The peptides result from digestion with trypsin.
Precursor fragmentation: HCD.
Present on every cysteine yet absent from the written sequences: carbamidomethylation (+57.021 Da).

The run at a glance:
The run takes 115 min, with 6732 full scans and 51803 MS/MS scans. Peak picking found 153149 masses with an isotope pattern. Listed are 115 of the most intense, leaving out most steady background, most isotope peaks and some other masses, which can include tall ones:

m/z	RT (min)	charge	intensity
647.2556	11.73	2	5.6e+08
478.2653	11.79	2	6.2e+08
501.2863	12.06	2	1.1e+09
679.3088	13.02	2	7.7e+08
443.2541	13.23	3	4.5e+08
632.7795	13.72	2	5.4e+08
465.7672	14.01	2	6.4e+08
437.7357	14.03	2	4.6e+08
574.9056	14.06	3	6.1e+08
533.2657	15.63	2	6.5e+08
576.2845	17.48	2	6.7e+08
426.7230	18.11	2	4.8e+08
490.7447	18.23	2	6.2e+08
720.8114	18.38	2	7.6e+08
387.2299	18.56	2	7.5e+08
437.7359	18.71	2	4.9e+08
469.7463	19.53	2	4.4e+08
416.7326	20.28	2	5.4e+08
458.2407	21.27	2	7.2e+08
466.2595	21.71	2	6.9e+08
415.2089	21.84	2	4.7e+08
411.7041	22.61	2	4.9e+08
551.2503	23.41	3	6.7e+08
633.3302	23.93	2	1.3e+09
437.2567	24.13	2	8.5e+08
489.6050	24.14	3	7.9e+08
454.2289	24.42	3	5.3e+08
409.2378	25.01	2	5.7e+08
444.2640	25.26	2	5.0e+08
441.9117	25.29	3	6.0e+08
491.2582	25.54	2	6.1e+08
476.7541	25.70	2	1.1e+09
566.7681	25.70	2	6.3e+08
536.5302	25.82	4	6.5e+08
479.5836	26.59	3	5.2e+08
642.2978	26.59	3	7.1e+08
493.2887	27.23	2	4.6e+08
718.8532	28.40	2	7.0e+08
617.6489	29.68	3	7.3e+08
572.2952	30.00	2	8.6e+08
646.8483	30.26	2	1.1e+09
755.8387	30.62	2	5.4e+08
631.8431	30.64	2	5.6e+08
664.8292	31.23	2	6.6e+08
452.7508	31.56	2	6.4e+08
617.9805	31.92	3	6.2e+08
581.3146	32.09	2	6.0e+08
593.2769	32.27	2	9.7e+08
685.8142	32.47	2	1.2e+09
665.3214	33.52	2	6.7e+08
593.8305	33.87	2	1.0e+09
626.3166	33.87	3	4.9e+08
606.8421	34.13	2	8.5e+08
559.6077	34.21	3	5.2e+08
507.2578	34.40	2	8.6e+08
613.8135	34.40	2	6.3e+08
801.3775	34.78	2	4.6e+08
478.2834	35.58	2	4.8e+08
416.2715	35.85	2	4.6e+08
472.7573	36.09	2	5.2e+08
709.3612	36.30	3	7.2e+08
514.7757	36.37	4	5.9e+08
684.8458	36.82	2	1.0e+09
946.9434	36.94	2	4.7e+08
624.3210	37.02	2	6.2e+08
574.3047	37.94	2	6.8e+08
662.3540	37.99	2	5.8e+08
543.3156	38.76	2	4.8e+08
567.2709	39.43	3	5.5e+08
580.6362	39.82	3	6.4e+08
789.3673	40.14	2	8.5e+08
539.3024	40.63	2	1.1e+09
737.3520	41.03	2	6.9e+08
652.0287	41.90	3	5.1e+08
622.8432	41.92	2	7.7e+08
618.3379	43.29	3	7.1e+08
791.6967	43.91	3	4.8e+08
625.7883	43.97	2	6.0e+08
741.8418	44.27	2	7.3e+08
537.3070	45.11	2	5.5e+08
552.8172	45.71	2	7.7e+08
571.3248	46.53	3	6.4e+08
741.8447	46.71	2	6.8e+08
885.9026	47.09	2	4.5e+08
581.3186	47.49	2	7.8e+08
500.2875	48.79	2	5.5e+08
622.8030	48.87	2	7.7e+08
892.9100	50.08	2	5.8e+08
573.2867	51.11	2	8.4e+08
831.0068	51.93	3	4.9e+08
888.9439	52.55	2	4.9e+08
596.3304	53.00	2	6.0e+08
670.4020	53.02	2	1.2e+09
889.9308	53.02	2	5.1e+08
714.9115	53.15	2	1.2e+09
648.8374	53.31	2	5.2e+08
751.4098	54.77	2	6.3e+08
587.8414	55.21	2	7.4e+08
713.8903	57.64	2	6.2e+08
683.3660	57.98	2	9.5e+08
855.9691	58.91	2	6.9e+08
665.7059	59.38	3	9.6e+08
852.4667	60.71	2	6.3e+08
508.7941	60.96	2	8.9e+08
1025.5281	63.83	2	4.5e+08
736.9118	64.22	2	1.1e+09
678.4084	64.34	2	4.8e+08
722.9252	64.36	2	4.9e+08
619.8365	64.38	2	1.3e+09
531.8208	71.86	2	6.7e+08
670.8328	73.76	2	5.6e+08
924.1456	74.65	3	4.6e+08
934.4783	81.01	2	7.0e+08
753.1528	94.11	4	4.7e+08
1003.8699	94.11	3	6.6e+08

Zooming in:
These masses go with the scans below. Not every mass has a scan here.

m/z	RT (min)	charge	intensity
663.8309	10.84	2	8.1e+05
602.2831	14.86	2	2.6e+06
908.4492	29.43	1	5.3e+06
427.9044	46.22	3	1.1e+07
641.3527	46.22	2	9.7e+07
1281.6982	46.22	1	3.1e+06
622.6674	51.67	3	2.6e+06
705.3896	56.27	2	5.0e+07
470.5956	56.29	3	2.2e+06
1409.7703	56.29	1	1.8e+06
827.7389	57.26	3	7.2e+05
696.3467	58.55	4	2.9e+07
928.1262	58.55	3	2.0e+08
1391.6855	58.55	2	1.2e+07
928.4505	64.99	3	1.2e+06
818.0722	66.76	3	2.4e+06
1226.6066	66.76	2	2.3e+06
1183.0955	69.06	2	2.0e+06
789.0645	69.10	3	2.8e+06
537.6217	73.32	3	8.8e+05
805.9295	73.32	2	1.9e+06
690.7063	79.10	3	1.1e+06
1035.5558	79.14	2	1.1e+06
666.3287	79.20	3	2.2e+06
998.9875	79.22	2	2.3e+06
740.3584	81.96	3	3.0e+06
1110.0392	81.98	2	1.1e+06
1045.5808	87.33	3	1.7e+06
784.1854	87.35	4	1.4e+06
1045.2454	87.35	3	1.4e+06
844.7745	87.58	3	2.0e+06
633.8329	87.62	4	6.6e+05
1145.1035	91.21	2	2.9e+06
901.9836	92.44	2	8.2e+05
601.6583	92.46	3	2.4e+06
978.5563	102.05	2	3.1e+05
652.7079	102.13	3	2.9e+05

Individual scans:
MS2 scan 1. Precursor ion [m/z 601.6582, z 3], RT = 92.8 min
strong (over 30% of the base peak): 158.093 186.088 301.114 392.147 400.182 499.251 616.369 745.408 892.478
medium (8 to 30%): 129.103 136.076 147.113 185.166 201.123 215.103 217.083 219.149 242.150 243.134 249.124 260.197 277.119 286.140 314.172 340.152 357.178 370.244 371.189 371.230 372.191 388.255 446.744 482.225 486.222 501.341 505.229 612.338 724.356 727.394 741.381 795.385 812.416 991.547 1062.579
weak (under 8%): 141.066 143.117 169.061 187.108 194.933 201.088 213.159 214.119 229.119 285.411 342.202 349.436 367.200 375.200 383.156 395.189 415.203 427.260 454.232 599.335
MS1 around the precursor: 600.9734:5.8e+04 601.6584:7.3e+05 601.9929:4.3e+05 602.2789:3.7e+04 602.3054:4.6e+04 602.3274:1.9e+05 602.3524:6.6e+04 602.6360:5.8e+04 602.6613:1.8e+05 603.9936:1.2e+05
Interpretation: NADVVIEAVFEDLQLK
Posterior probability: 99%
Annotated peaks: 147.113 y1 +K, 260.197 y2 +L, 388.255 y3 +Q, 501.341 y4 +L, 616.369 y5 +D, 745.408 y6 +E, 892.478 y7 +F, 446.744 y7++, 991.547 y8 +V, 1062.579 y9 +A, 186.088 b2 +NA, 301.114 b3 +D, 400.182 b4 +V, 499.251 b5 +V, 612.338 b6 +I, 741.381 b7 +E, 812.416 b8 +A, 129.103 y1-H2O, 370.244 y3-H2O, 371.230 y3-NH3, 599.335 y5-NH3, 727.394 y6-H2O, 169.061 b2-NH3, 383.156 b4-NH3, 482.225 b5-NH3, 724.356 b7-NH3, 795.385 b8-NH3, 158.093 a2, 372.191 a4, 185.166 int. VI-CO, 187.108 int. DV-CO, 201.088 int. EA, 201.123 int. DL-CO, 213.159 int. VI, 215.103 int. DV, 229.119 int. DL, 242.150 int. LQ, 243.134 int. IE, 249.124 int. FE-CO, 277.119 int. FE, 286.140 int. ADV, 314.172 int. DVV, 342.202 int. VIE, 357.178 int. DLQ, 392.147 int. FED, 486.222 int. EDLQ, 505.229 int. FEDL

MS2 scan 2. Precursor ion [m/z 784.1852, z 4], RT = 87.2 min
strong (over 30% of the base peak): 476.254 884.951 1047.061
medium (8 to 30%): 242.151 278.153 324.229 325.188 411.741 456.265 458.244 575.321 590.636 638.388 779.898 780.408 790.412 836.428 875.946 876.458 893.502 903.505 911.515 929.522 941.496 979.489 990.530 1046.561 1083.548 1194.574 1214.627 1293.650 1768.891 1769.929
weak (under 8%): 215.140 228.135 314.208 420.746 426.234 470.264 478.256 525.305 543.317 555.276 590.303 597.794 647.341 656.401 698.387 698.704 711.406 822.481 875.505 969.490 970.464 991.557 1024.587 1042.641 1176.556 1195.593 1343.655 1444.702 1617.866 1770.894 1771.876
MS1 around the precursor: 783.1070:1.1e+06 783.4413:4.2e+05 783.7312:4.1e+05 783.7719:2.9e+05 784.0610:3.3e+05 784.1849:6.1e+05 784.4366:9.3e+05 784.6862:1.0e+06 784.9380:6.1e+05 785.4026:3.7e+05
Interpretation: SLLQTITTALPIIPNLTESHSLSQVPTMK
Posterior probability: 99%
Annotated peaks: 278.153 y2 +MK, 476.254 y4 +PT, 575.321 y5 +V, 790.412 y7 +SQ, 903.505 y8 +L, 990.530 y9 +S, 1214.627 y11 +SH, 1343.655 y12 +E, 1444.702 y13 +T, 836.428 y15++ +NL, 1768.891 y16 +P, 884.951 y16++, 590.303 y16+++, 941.496 y17++ +I, 1046.561 y19++ +PI, 314.208 b3 +SLL, 543.317 b5 +QT, 656.401 b6 +I, 929.522 b9 +TTA, 458.244 y4-H2O, 875.946 y16-H2O++, 525.305 b5-H2O, 638.388 b6-H2O, 911.515 b9-H2O, 1024.587 b10-H2O, 215.140 int. TI, 228.135 int. NL, 242.151 int. LQ, 324.229 int. LPI, 325.188 int. IPN, 426.234 int. PNLT, 555.276 int. PNLTE, 590.636 y16+++ isotope, 1047.061 y19++ isotope

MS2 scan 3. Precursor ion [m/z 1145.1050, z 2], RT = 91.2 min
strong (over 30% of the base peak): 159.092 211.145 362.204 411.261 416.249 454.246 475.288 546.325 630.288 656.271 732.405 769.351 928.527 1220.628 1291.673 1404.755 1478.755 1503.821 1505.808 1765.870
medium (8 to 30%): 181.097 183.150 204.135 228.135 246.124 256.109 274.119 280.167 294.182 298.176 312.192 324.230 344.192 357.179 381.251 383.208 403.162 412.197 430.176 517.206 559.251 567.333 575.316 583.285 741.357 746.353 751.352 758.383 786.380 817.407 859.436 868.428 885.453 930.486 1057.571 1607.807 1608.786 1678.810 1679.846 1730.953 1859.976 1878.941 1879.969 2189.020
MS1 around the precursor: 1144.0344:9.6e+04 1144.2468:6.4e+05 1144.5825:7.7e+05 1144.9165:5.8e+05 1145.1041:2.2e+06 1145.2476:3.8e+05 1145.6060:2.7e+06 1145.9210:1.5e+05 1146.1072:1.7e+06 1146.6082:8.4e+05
Interpretation: GVSWENIVIAYEPVWAIGTGK
Posterior probability: 99%
Annotated peaks: 204.135 y2 +GK, 362.204 y4 +GT, 475.288 y5 +I, 546.325 y6 +A, 732.405 y7 +W, 928.527 y9 +PV, 1057.571 y10 +E, 1220.628 y11 +Y, 1291.673 y12 +A, 1404.755 y13 +I, 1503.821 y14 +V, 1730.953 y16 +NI, 559.251 b5, 786.380 b7 +NI, 885.453 b8 +V, 344.192 y4-H2O, 412.197 b4-H2O, 656.271 b6-NH3, 769.351 b7-NH3, 868.428 b8-NH3, 758.383 a7, 228.135 int. NI, 246.124 int. SW-CO, 256.109 int. SW-H2O, 274.119 int. SW, 357.179 int. ENI, 383.208 int. PVW, 403.162 int. SWE, 430.176 int. WEN, 454.246 int. PVWA, 517.206 int. SWEN, 567.333 int. PVWAI, 159.092 immonium W
Probably mixed in: IPTVISAEGQFSLELEGTELR, charge 2, m/z 1145.10; its peaks: 211.145 b2, 312.192 b3, 411.261 b4, 575.316 y5, 1478.755 y13, 1765.870 y16, 1878.941 y17

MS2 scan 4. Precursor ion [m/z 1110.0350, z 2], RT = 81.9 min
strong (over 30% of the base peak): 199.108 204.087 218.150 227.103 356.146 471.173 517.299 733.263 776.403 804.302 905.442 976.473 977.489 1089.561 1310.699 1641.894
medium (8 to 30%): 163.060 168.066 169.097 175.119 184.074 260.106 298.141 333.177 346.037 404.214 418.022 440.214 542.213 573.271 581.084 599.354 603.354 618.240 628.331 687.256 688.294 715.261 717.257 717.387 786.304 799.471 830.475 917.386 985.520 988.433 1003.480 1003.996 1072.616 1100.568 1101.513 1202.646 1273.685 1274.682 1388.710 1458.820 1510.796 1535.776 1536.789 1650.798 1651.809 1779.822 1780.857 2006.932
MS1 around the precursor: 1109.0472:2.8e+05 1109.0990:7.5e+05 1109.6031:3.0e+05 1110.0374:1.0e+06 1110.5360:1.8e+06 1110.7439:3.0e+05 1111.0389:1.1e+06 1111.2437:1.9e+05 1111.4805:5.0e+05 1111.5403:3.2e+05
Interpretation: AAAPEEDFDAILAEMQLADAK
Posterior probability: 99%
Annotated peaks: 218.150 y2 +AK, 333.177 y3 +D, 404.214 y4 +A, 517.299 y5 +L, 776.403 y7 +MQ, 905.442 y8 +E, 976.473 y9 +A, 1089.561 y10 +L, 1202.646 y11 +I, 1273.685 y12 +A, 1388.710 y13 +D, 1535.776 y14 +F, 1650.798 y15 +D, 1003.480 y18++ +PEE, 440.214 b5, 628.331 y6-NH3, 1101.513 p-NH3++, 298.141 int. APE, 356.146 int. PEE, 471.173 int. PEED, 618.240 int. PEEDF, 733.263 int. PEEDFD, 1274.682 y12 isotope, 1536.789 y14 isotope, 1651.809 y15 isotope

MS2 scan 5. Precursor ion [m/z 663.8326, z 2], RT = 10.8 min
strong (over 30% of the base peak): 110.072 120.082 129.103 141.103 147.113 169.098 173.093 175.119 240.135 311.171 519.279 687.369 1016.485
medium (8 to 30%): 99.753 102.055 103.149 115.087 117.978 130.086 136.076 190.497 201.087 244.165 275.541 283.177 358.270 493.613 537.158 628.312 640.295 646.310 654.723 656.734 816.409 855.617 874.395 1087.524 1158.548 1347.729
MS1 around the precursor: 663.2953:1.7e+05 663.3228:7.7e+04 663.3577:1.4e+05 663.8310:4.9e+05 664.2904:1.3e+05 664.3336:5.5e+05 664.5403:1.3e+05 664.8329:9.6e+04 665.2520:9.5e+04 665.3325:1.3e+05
Interpretation: APAAAEEPAPSTSK
Posterior probability: 99%
Annotated peaks: 147.113 y1 +K, 519.279 y5, 687.369 y7 +PA, 816.409 y8 +E, 1016.485 y10 +AE, 1087.524 y11 +A, 628.312 y13++ +PA, 169.098 b2 +AP, 240.135 b3 +A, 311.171 b4 +A, 640.295 b7 +AEE, 129.103 y1-H2O, 130.086 y1-NH3, 141.103 a2, 283.177 a4, 173.093 int. AE-CO, 201.087 int. AE, 102.055 immonium E

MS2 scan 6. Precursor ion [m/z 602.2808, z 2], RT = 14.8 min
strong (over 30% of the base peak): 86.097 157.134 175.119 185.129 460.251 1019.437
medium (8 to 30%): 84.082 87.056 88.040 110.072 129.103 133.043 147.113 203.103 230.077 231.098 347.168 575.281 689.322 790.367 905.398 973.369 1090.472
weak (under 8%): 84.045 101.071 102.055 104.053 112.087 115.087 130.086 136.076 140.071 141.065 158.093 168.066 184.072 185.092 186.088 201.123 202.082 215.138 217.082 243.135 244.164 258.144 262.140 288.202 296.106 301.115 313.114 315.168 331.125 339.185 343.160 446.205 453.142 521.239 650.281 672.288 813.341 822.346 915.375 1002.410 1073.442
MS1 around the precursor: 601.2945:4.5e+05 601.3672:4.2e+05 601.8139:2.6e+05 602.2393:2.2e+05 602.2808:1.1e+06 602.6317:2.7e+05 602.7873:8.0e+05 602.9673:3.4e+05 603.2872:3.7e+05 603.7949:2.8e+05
Interpretation: LANDTNDIGDR
Posterior probability: 90%
Annotated peaks: 175.119 y1 +R, 347.168 y3 +GD, 460.251 y4 +I, 575.281 y5 +D, 689.322 y6 +N, 790.367 y7 +T, 905.398 y8 +D, 1019.437 y9 +N, 1090.472 y10 +A, 185.129 b2 +LA, 158.093 y1-NH3, 1002.410 y9-NH3, 1073.442 y10-NH3, 157.134 a2, 186.088 int. AN, 202.082 int. ND-CO, 217.082 int. DT, 230.077 int. ND, 301.115 int. AND, 313.114 int. NDT-H2O, 331.125 int. NDT, 343.160 int. NDI, 86.097 immonium L/I, 87.056 immonium N, 88.040 immonium D, 112.087 immonium R-NH3

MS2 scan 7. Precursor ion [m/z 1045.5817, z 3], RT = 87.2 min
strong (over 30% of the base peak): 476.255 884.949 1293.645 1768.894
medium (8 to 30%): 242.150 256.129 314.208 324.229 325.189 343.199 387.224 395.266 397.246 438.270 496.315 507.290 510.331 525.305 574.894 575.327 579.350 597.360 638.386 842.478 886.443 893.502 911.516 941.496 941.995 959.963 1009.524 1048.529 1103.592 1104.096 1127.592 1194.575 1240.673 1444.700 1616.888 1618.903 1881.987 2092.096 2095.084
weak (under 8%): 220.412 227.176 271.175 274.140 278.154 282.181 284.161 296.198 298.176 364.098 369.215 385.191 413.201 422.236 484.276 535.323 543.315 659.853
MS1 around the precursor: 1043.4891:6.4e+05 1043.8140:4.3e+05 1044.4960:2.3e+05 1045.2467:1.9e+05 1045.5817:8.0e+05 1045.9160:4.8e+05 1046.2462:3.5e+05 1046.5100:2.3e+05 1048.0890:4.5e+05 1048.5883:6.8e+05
Interpretation: SLLQTITTALPIIPNLTESHSLSQVPTMK via the M+1 peak
Posterior probability: 90%
Annotated peaks: 278.154 y2 +MK, 476.255 y4 +PT, 575.327 y5 +V, 1127.592 y10, 1444.700 y13 +TES, 1768.894 y16 +PNL, 884.949 y16++, 1881.987 y17 +I, 941.496 y17++, 2092.096 y19 +PI, 314.208 b3 +SLL, 543.315 b5 +QT, 296.198 b3-H2O, 525.305 b5-H2O, 638.386 b6-H2O, 911.516 b9-H2O, 227.176 int. LL, 242.150 int. LQ, 256.129 int. TTA-H2O, 274.140 int. TTA, 282.181 int. ALP, 298.176 int. VPT, 324.229 int. LPI, 325.189 int. IPN, 343.199 int. LQT, 387.224 int. ITTA, 395.266 int. ALPI, 438.270 int. IIPN, 535.323 int. PIIPN, 941.995 y17++ isotope

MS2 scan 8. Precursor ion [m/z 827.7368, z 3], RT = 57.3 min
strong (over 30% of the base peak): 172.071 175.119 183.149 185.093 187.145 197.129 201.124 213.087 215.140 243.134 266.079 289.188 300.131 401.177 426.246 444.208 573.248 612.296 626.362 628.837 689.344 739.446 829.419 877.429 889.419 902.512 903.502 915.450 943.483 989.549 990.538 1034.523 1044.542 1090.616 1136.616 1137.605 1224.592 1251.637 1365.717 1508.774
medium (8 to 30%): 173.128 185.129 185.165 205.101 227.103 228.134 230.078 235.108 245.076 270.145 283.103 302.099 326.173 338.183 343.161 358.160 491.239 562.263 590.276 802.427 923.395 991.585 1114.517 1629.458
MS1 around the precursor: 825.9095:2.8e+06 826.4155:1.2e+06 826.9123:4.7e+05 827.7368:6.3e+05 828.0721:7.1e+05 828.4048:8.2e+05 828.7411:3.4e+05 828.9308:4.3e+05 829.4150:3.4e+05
Interpretation: NGQTTLNDEGSLDFSYLSLHAAK
Posterior probability: 99%
Annotated peaks: 289.188 y3 +AAK, 426.246 y4 +H, 626.362 y6 +SL, 739.446 y7 +L, 902.512 y8 +Y, 989.549 y9 +S, 1136.616 y10 +F, 1251.637 y11 +D, 1508.774 y14 +GSL, 172.071 b2 +NG, 300.131 b3 +Q, 401.177 b4 +T, 201.124 y2-NH3, 283.103 b3-NH3, 302.099 int. DEG, 338.183 int. SLH, 343.161 int. LND, 444.208 int. TLND

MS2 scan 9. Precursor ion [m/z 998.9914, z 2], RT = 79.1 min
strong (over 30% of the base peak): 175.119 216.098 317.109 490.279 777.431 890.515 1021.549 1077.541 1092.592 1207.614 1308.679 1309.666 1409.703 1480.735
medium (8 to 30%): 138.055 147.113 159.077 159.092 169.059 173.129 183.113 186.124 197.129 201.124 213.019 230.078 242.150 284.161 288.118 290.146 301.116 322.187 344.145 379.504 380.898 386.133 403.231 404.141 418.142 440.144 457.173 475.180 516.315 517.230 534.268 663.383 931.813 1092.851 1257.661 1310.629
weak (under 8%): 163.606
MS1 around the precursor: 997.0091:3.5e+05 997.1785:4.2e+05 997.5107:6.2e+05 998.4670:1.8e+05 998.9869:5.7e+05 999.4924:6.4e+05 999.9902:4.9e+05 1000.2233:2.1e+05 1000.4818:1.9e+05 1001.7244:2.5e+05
Interpretation: ISSNDATTDAMLNFLIDR
Posterior probability: 99%
Annotated peaks: 175.119 y1 +R, 290.146 y2 +D, 403.231 y3 +I, 516.315 y4 +L, 663.383 y5 +F, 777.431 y6 +N, 890.515 y7 +L, 1021.549 y8 +M, 1092.592 y9 +A, 1207.614 y10 +D, 1308.679 y11 +T, 1409.703 y12 +T, 1480.735 y13 +A, 201.124 b2 +IS, 517.230 b5 +SND, 183.113 b2-H2O, 173.129 a2, 230.078 int. ND, 288.118 int. DAT, 301.116 int. NDA, 317.109 int. SND, 404.141 int. SSND

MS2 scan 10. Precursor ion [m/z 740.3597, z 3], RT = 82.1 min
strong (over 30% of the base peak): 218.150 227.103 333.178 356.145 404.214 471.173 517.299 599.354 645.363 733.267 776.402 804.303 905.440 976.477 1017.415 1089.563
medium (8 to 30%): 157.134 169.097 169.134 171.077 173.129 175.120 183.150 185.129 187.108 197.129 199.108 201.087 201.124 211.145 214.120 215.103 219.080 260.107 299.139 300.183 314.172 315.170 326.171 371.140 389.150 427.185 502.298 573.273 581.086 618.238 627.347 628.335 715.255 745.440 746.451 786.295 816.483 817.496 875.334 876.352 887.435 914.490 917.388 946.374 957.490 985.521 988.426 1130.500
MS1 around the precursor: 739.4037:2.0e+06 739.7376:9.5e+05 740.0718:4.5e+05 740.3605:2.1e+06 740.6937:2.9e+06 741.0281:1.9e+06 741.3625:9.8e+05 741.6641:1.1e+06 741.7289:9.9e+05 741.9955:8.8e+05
Same neutral mass as scan 4, at another charge and at about the same time. Recurring here: that scan's y2, y3, y4, y5, y7, y8, y9 and y10.
Interpretation: AAAPEEDFDAILAEMQLADAK
Posterior probability: 99%
Annotated peaks: 218.150 y2 +AK, 333.178 y3 +D, 404.214 y4 +A, 517.299 y5 +L, 645.363 y6 +Q, 776.402 y7 +M, 905.440 y8 +E, 976.477 y9 +A, 1089.563 y10 +L, 214.120 b3 +AAA, 946.374 b9, 1017.415 b10 +A, 1130.500 b11 +I, 201.124 y2-NH3, 315.170 y3-H2O, 627.347 y6-H2O, 628.335 y6-NH3, 887.435 y8-H2O, 157.134 int. AI-CO, 169.097 int. AP, 185.129 int. AI, 199.108 int. PE-CO, 201.087 int. AE, 227.103 int. PE, 260.107 int. MQ, 314.172 int. LAE, 356.145 int. PEE, 371.140 int. EMQ-H2O, 389.150 int. EMQ, 427.185 int. APEE, 471.173 int. PEED, 618.238 int. PEEDF, 733.267 int. PEEDFD

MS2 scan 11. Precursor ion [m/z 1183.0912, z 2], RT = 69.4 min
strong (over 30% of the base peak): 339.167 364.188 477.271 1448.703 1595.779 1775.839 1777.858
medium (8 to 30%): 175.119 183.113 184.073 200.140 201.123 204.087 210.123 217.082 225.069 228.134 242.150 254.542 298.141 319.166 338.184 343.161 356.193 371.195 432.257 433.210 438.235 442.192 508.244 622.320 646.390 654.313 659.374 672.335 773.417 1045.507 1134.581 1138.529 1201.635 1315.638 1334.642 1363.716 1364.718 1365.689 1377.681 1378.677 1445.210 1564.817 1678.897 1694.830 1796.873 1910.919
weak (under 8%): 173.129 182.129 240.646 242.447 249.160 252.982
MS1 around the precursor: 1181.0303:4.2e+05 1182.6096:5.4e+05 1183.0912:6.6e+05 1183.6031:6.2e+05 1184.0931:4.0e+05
Interpretation: QVQVDTVFAQDEMIDTIGVTR
Posterior probability: 99%
Annotated peaks: 175.119 y1 +R, 432.257 y4 +GVT, 646.390 y6 +TI, 1134.581 y10, 1377.681 y12 +QD, 1448.703 y13 +A, 1595.779 y14 +F, 1694.830 y15 +V, 1910.919 y17 +DT, 228.134 b2 +QV, 356.193 b3 +Q, 1777.858 y16-H2O, 210.123 b2-H2O, 338.184 b3-H2O, 339.167 b3-NH3, 438.235 b4-NH3, 654.313 b6-NH3, 200.140 a2, 343.161 int. QVD, 1378.677 y12 isotope

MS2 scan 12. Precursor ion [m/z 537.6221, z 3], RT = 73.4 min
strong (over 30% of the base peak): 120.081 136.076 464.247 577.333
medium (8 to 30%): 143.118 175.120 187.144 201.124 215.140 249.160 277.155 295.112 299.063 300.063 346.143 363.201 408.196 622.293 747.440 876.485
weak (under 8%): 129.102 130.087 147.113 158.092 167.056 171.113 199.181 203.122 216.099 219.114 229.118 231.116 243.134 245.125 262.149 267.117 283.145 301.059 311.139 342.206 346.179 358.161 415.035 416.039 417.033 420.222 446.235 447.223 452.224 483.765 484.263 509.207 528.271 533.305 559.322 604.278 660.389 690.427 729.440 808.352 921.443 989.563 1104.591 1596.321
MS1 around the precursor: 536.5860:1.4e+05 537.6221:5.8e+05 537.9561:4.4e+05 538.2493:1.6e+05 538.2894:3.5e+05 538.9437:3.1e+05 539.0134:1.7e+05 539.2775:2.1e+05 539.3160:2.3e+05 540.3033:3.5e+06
Interpretation: IYMVDIEGLITTSR
Posterior probability: 99%
Annotated peaks: 175.120 y1 +R, 262.149 y2 +S, 363.201 y3 +T, 464.247 y4 +T, 577.333 y5 +I, 747.440 y7 +GL, 876.485 y8 +E, 989.563 y9 +I, 1104.591 y10 +D, 277.155 b2 +IY, 408.196 b3 +M, 622.293 b5 +VD, 921.443 b8 +IEG, 158.092 y1-NH3, 245.125 y2-NH3, 446.235 y4-H2O, 447.223 y4-NH3, 559.322 y5-H2O, 604.278 b5-H2O, 249.160 a2, 143.118 int. GL-CO, 171.113 int. GL, 187.144 int. IT-CO, 201.124 int. DI-CO, 203.122 int. MV-CO, 215.140 int. IT, 229.118 int. DI, 231.116 int. MV, 243.134 int. IE, 267.117 int. YM-CO, 295.112 int. YM, 346.143 int. MVD, 358.161 int. DIE, 509.207 int. YMVD, 136.076 immonium Y

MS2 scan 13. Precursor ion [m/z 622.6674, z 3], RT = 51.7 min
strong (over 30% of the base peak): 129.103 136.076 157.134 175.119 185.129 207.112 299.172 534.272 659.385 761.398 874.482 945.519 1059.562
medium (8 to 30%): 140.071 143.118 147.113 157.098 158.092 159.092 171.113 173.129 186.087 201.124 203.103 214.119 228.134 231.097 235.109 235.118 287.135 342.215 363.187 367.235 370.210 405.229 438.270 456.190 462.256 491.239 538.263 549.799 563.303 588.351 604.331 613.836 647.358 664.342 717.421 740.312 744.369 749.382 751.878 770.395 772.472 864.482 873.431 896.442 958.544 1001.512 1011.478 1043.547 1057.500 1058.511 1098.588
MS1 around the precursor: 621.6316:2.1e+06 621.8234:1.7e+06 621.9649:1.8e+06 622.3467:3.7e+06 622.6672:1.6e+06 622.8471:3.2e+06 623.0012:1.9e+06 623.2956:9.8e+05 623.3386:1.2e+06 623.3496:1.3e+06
Interpretation: GVGLNVNNPHFLIMQGR
Posterior probability: 98%
Annotated peaks: 175.119 y1 +R, 491.239 y4 +MQG, 604.331 y5 +I, 864.482 y7 +FL, 1098.588 y9 +PH, 549.799 y9++, 770.395 y13++, 157.098 b2 +GV, 214.119 b3 +G, 158.092 y1-NH3, 129.103 a2
Probably mixed in: ALNALNLEMVR, charge 2, m/z 622.35; its peaks: 185.129 b2, 299.172 b3, 370.210 b4, 405.229 y3, 534.272 y4, 647.358 y5, 761.398 y6, 874.482 y7, 945.519 y8, 1059.562 y9

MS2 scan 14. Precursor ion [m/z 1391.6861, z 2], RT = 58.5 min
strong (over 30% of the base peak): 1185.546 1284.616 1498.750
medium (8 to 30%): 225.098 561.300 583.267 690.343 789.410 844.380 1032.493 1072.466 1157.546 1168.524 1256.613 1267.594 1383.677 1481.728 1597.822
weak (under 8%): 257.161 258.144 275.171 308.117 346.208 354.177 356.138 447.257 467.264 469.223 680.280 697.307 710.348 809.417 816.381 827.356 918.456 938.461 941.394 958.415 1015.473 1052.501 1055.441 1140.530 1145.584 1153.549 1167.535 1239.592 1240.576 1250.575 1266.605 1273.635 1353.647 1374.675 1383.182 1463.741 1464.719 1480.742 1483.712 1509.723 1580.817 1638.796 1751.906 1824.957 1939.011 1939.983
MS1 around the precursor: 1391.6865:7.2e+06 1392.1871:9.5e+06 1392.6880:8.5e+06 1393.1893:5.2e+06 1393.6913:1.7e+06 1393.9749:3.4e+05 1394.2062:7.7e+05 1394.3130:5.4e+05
Interpretation: HSMLNNFNNIVPQQLNEVENTAQK
Posterior probability: 99%
Annotated peaks: 275.171 y2 +QK, 346.208 y3 +A, 447.257 y4 +T, 561.300 y5 +N, 690.343 y6 +E, 789.410 y7 +V, 918.456 y8 +E, 1032.493 y9 +N, 1145.584 y10 +L, 1273.635 y11 +Q, 1498.750 y13 +PQ, 1597.822 y14 +V, 1824.957 y16 +NI, 1939.011 y17 +N, 225.098 b2 +HS, 356.138 b3 +M, 469.223 b4 +L, 583.267 b5 +N, 697.307 b6 +N, 844.380 b7 +F, 958.415 b8 +N, 1072.466 b9 +N, 1185.546 b10 +I, 1284.616 b11 +V, 1509.723 b13 +PQ, 257.161 y2-H2O, 258.144 y2-NH3, 1015.473 y9-NH3, 1256.613 y11-NH3, 1383.677 y12-H2O, 1480.742 y13-H2O, 1481.728 y13-NH3, 680.280 b6-NH3, 827.356 b7-NH3, 941.394 b8-NH3, 1055.441 b9-NH3, 1167.535 b10-H2O, 1168.524 b10-NH3, 1266.605 b11-H2O, 1267.594 b11-NH3, 816.381 a7, 1157.546 a10, 1383.182 p-NH3++, 354.177 int. PQQ, 467.264 int. PQQL, 710.348 int. PQQLNE

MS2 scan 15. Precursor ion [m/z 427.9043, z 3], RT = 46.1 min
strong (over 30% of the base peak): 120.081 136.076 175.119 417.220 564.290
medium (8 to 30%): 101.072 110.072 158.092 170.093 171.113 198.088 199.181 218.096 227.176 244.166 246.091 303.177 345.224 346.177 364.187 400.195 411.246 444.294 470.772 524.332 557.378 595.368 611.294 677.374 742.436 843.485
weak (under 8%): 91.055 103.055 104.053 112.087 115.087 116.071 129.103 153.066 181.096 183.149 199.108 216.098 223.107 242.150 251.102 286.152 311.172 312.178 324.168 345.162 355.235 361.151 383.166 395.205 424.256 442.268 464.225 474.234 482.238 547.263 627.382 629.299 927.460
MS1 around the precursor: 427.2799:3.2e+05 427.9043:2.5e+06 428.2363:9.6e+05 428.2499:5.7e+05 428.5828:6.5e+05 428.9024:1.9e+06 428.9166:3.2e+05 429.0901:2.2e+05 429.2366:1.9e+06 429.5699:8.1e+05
Interpretation: ILQSYLFNQR
Posterior probability: 99%
Annotated peaks: 175.119 y1 +R, 303.177 y2 +Q, 417.220 y3 +N, 564.290 y4 +F, 677.374 y5 +L, 227.176 b2 +IL, 355.235 b3 +Q, 442.268 b4 +S, 158.092 y1-NH3, 286.152 y2-NH3, 400.195 y3-NH3, 547.263 y4-NH3, 424.256 b4-H2O, 199.181 a2, 198.088 int. QS-H2O, 216.098 int. QS, 223.107 int. SY-CO, 242.150 int. LQ, 251.102 int. SY, 346.177 int. SYL-H2O, 364.187 int. SYL, 101.072 immonium Q, 112.087 immonium R-NH3, 120.081 immonium F, 136.076 immonium Y
Probably mixed in: NMVPTFALVHR, charge 3, m/z 428.90; its peaks: 246.091 b2, 312.178 y2, 345.162 b3, 411.246 y3, 524.332 y4, 595.368 y5, 742.436 y6, 843.485 y7

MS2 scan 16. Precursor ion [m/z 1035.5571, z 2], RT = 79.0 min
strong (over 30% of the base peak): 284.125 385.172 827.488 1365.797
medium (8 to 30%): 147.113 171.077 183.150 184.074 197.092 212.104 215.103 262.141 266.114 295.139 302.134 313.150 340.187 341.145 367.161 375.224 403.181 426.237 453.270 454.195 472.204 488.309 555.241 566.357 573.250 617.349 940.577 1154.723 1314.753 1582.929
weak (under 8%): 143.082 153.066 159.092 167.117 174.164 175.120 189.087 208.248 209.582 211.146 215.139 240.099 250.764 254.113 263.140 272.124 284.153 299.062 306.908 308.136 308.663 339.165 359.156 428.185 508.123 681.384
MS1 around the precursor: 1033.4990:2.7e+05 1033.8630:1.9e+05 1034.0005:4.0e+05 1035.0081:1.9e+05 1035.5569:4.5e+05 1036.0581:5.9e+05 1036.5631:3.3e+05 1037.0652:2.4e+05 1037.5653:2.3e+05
Interpretation: (+42.01)-ATSTSTNPNTLLPLELIDK
Posterior probability: 99%
Annotated peaks: 147.113 y1 +K, 262.141 y2 +D, 375.224 y3 +I, 488.309 y4 +L, 617.349 y5 +E, 827.488 y7 +PL, 940.577 y8 +L, 1154.723 y10 +TL, 1365.797 y12 +PN, 215.103 b2 +(+42.01)-AT, 302.134 b3 +S, 403.181 b4 +T, 197.092 b2-H2O, 284.125 b3-H2O, 385.172 b4-H2O, 472.204 b5-H2O, 573.250 b6-H2O, 171.077 int. TS-H2O, 183.150 int. LP-CO, 189.087 int. TS, 211.146 int. LP, 212.104 int. NP, 215.139 int. TL, 295.139 int. TNP-H2O, 313.150 int. TNP, 340.187 int. PLE, 426.237 int. PNTL, 453.270 int. LPLE, 566.357 int. PLELI, 681.384 int. PLELID

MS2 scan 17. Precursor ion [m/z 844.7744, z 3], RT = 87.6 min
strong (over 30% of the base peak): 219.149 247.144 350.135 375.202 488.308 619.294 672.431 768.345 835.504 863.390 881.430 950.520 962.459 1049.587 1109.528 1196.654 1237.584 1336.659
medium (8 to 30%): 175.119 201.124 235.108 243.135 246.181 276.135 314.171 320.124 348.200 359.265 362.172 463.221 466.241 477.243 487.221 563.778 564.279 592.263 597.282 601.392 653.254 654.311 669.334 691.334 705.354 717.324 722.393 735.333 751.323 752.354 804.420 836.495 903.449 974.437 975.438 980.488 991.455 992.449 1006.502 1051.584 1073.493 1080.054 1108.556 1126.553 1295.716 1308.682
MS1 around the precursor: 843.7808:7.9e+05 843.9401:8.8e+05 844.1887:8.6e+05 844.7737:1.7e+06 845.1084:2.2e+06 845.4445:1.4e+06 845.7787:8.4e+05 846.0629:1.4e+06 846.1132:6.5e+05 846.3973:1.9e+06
Interpretation: VFQPIHEEEQVFVDYAIELVK
Posterior probability: 99%
Annotated peaks: 246.181 y2 +VK, 359.265 y3 +L, 488.308 y4 +E, 601.392 y5 +I, 672.431 y6 +A, 950.520 y8 +DY, 1049.587 y9 +V, 1196.654 y10 +F, 1295.716 y11 +V, 247.144 b2 +VF, 375.202 b3 +Q, 722.393 b6 +PIH, 980.488 b8 +EE, 1109.528 b9 +E, 1237.584 b10 +Q, 619.294 b10++, 1336.659 b11 +V, 219.149 a2, 235.108 int. YA, 243.135 int. IE, 276.135 int. FQ, 314.171 int. AIE, 348.200 int. PIH, 350.135 int. DYA, 362.172 int. FVD, 463.221 int. DYAI, 477.243 int. PIHE, 735.333 int. PIHEEE

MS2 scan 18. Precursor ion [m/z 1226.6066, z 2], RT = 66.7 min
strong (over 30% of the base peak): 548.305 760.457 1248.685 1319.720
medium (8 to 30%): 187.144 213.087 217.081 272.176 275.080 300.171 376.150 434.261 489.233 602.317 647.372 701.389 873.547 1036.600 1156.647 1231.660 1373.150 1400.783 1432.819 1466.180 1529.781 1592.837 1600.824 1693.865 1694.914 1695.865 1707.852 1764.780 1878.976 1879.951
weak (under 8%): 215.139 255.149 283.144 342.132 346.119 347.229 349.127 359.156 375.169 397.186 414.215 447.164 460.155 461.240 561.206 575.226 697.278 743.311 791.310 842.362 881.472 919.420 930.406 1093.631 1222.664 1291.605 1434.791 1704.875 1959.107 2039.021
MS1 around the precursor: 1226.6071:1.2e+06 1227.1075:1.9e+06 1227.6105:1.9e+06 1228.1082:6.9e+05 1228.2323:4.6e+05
Interpretation: WLNCGQTCLAPDYILVNSTVK
Posterior probability: 99%
Annotated peaks: 347.229 y3 +TVK, 434.261 y4 +S, 548.305 y5 +N, 647.372 y6 +V, 760.457 y7 +L, 873.547 y8 +I, 1036.600 y9 +Y, 1248.685 y11 +PD, 1319.720 y12 +A, 1432.819 y13 +L, 1592.837 y14 +C, 1878.976 y17 +GQT, 300.171 b2 +WL, 414.215 b3 +N, 1231.660 y11-NH3, 397.186 b3-NH3, 842.362 b7-H2O, 272.176 a2, 213.087 int. PD, 275.080 int. NC, 346.119 int. CGQ, 375.169 int. TCL, 376.150 int. PDY, 447.164 int. CGQT, 489.233 int. PDYI, 602.317 int. PDYIL, 701.389 int. PDYILV

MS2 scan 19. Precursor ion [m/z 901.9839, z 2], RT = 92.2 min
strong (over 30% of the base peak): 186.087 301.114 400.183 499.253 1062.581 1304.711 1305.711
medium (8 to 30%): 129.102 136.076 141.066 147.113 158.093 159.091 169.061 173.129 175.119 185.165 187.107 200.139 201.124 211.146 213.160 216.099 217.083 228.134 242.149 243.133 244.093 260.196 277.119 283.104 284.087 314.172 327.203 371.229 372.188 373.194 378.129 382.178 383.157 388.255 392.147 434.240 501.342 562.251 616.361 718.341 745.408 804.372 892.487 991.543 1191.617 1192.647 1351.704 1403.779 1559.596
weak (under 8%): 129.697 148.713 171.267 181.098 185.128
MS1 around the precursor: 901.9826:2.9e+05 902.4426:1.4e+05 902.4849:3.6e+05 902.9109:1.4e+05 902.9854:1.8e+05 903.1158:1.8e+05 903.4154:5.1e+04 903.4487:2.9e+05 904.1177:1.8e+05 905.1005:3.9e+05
The same neutral mass as scan 1, in a different charge state. The peaks in common include that scan's y2, y3, y4, y5, y6, y7, y8 and y9.
Interpretation: NADVVIEAVFEDLQLK
Posterior probability: 99%
Annotated peaks: 147.113 y1 +K, 260.196 y2 +L, 388.255 y3 +Q, 501.342 y4 +L, 616.361 y5 +D, 745.408 y6 +E, 892.487 y7 +F, 991.543 y8 +V, 1062.581 y9 +A, 1191.617 y10 +E, 1304.711 y11 +I, 1403.779 y12 +V, 186.087 b2 +NA, 301.114 b3 +D, 400.183 b4 +V, 499.253 b5 +V, 129.102 y1-H2O, 371.229 y3-NH3, 169.061 b2-NH3, 283.104 b3-H2O, 284.087 b3-NH3, 382.178 b4-H2O, 383.157 b4-NH3, 158.093 a2, 372.188 a4, 185.165 int. VI-CO, 213.160 int. VI, 242.149 int. LQ, 243.133 int. IE, 277.119 int. FE, 314.172 int. DVV, 392.147 int. FED, 1305.711 y11 isotope

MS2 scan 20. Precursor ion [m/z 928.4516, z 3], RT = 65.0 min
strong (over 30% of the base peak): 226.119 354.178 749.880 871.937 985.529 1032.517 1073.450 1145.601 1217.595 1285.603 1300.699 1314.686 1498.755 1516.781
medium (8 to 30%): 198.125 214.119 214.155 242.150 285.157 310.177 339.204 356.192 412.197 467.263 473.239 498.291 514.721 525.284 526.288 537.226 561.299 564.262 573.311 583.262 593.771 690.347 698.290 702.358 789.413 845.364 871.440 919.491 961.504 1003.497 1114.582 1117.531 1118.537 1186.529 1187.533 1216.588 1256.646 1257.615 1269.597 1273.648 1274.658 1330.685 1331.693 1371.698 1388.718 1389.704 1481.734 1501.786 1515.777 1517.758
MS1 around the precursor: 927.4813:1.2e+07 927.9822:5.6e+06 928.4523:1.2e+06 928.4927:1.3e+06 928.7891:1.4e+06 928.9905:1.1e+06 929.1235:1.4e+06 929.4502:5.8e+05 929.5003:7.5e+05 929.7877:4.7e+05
Against scan 14, the neutral mass is about 0.98 Da heavier. Shared peaks include scan 14's b5, y5, y6, y7, y11 and y13. Moved by the same mass: scan 14's b6 to 698.290, b7 to 845.364, b9 to 1073.450, b10 to 1186.529, b11 to 1285.603.
Interpretation: HSMLNN(+0.98)FNNIVPQQLNEVENTAQK
Posterior probability: 75%
Competing matches: HSMLN(+0.98)NFNNIVPQQLNEVENTAQK [15%]
The doubt is over which residue is modified.
Annotated peaks, taking the likeliest candidate: 561.299 y5, 690.347 y6 +E, 789.413 y7 +V, 1273.648 y11, 1498.755 y13 +PQ, 749.880 y13++, 583.262 b5, 698.290 b6 +N(+0.98), 845.364 b7 +F, 1073.450 b9 +NN, 537.226 b9++, 1186.529 b10 +I, 593.771 b10++, 1285.603 b11 +V, 1481.734 y13-NH3, 1257.615 a11, 354.178 int. PQQ, 356.192 int. QLN, 467.263 int. PQQL, 1187.533 b10 isotope, 1274.658 y11 isotope

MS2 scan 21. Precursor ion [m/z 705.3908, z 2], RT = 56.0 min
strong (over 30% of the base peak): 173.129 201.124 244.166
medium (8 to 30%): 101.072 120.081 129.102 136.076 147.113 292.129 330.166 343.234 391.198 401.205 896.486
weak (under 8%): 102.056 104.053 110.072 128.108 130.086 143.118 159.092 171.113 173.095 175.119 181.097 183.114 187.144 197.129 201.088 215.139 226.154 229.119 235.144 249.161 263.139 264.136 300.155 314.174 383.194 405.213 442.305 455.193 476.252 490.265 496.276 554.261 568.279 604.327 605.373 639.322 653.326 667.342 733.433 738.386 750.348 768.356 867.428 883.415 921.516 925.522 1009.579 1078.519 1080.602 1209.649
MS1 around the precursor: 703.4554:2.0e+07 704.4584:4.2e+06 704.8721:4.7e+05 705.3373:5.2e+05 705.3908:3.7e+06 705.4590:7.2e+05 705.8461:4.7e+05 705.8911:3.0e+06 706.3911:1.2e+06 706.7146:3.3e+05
Interpretation: TVEALYQYVVPK
Posterior probability: 99%
Annotated peaks: 147.113 y1 +K, 244.166 y2 +P, 343.234 y3 +V, 442.305 y4 +V, 605.373 y5 +Y, 733.433 y6 +Q, 896.486 y7 +Y, 1009.579 y8 +L, 1080.602 y9 +A, 1209.649 y10 +E, 201.124 b2 +TV, 330.166 b3 +E, 401.205 b4 +A, 129.102 y1-H2O, 130.086 y1-NH3, 226.154 y2-H2O, 183.114 b2-H2O, 383.194 b4-H2O, 496.276 b5-H2O, 173.129 a2, 197.129 int. VP, 201.088 int. EA, 229.119 int. VE, 235.144 int. YV-CO, 263.139 int. YV, 264.136 int. YQ-CO, 292.129 int. YQ, 300.155 int. VEA, 391.198 int. QYV, 405.213 int. LYQ, 455.193 int. YQY, 476.252 int. ALYQ, 490.265 int. QYVV, 554.261 int. YQYV, 568.279 int. LYQY, 101.072 immonium Q, 102.056 immonium E, 136.076 immonium Y

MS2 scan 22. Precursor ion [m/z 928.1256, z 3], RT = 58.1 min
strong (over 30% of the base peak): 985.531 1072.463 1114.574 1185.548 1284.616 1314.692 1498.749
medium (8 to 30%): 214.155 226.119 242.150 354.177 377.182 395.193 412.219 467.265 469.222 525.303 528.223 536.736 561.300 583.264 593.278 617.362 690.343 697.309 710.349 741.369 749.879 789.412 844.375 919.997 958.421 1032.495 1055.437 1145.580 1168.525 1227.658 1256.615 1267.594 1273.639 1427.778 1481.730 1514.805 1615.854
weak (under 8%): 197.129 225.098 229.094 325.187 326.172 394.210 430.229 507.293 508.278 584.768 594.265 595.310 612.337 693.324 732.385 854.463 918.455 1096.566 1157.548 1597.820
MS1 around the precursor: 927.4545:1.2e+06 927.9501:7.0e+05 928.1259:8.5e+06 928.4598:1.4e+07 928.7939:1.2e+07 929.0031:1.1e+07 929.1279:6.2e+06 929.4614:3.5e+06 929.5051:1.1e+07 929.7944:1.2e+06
Same neutral mass as scan 14, in a different charge state and at about the same time. Recurring here: that scan's y6, y7, y8, y9, y10, y11, y13 and y14.
Interpretation: HSMLNNFNNIVPQQLNEVENTAQK
Posterior probability: 99%
Annotated peaks: 561.300 y5, 690.343 y6 +E, 789.412 y7 +V, 918.455 y8 +E, 1032.495 y9 +N, 1145.580 y10 +L, 1273.639 y11 +Q, 1498.749 y13 +PQ, 749.879 y13++, 1597.820 y14 +V, 225.098 b2 +HS, 469.222 b4 +ML, 583.264 b5 +N, 697.309 b6 +N, 844.375 b7 +F, 958.421 b8 +N, 1072.463 b9 +N, 536.736 b9++, 1185.548 b10 +I, 593.278 b10++, 1284.616 b11 +V, 430.229 y4-NH3, 1256.615 y11-NH3, 1481.730 y13-NH3, 741.369 y13-NH3++, 1055.437 b9-NH3, 528.223 b9-NH3++, 1168.525 b10-NH3, 584.768 b10-NH3++, 1267.594 b11-NH3, 1157.548 a10, 197.129 int. VP, 214.155 int. QL-CO, 226.119 int. PQ, 229.094 int. NN, 242.150 int. QL, 325.187 int. VPQ, 354.177 int. PQQ, 467.265 int. PQQL, 710.349 int. PQQLNE

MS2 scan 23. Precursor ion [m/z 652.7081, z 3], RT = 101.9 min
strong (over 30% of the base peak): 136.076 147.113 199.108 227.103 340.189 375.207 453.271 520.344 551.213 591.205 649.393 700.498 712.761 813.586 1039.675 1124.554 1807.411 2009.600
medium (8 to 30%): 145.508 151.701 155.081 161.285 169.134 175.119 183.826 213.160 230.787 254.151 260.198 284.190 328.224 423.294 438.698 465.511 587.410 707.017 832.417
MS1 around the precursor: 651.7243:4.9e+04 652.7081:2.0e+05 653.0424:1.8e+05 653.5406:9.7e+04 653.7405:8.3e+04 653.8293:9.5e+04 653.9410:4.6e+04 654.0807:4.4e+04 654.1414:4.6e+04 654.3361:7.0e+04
Interpretation: SADNYGPVIPEILLTILK
Posterior probability: 90%
Annotated peaks: 147.113 y1 +K, 260.198 y2 +L, 587.410 y5 +LTI, 700.498 y6 +L, 813.586 y7 +I, 1039.675 y9 +PE, 520.344 y9++, 551.213 b5, 591.205 b6-NH3, 254.151 int. GPV, 328.224 int. LLT, 340.189 int. IPE, 453.271 int. IPEI, 649.393 int. PVIPEI, 136.076 immonium Y

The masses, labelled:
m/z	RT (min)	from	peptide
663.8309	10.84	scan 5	APAAAEEPAPSTSK
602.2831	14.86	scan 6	LANDTNDIGDR
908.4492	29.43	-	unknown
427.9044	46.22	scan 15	ILQSYLFNQR
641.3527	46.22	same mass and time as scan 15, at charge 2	ILQSYLFNQR
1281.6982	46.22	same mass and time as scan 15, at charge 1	ILQSYLFNQR
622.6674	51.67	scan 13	GVGLNVNNPHFLIMQGR
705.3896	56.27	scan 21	TVEALYQYVVPK
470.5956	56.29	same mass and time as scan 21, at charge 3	TVEALYQYVVPK
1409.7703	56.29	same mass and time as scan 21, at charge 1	TVEALYQYVVPK
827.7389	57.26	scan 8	NGQTTLNDEGSLDFSYLSLHAAK
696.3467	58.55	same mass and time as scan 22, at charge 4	HSMLNNFNNIVPQQLNEVENTAQK
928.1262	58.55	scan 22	HSMLNNFNNIVPQQLNEVENTAQK
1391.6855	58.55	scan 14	HSMLNNFNNIVPQQLNEVENTAQK
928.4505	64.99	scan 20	HSMLNN(+0.98)FNNIVPQQLNEVENTAQK (site uncertain)
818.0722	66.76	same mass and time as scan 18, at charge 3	WLNCGQTCLAPDYILVNSTVK
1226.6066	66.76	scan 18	WLNCGQTCLAPDYILVNSTVK
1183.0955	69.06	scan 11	QVQVDTVFAQDEMIDTIGVTR
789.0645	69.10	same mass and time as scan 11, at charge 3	QVQVDTVFAQDEMIDTIGVTR
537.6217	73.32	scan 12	IYMVDIEGLITTSR
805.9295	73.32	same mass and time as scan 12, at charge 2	IYMVDIEGLITTSR
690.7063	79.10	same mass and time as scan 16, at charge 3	(+42.01)-ATSTSTNPNTLLPLELIDK
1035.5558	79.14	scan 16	(+42.01)-ATSTSTNPNTLLPLELIDK
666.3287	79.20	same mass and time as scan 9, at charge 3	ISSNDATTDAMLNFLIDR
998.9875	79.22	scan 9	ISSNDATTDAMLNFLIDR
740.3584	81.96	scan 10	AAAPEEDFDAILAEMQLADAK
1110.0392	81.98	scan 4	AAAPEEDFDAILAEMQLADAK
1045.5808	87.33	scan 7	SLLQTITTALPIIPNLTESHSLSQVPTMK via the M+1 peak
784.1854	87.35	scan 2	SLLQTITTALPIIPNLTESHSLSQVPTMK
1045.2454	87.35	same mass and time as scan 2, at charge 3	SLLQTITTALPIIPNLTESHSLSQVPTMK
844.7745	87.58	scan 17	VFQPIHEEEQVFVDYAIELVK
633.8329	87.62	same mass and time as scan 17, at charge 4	VFQPIHEEEQVFVDYAIELVK
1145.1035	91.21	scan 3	GVSWENIVIAYEPVWAIGTGK
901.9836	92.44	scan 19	NADVVIEAVFEDLQLK
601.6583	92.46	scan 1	NADVVIEAVFEDLQLK
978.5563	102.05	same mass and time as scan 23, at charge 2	SADNYGPVIPEILLTILK
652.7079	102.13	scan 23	SADNYGPVIPEILLTILK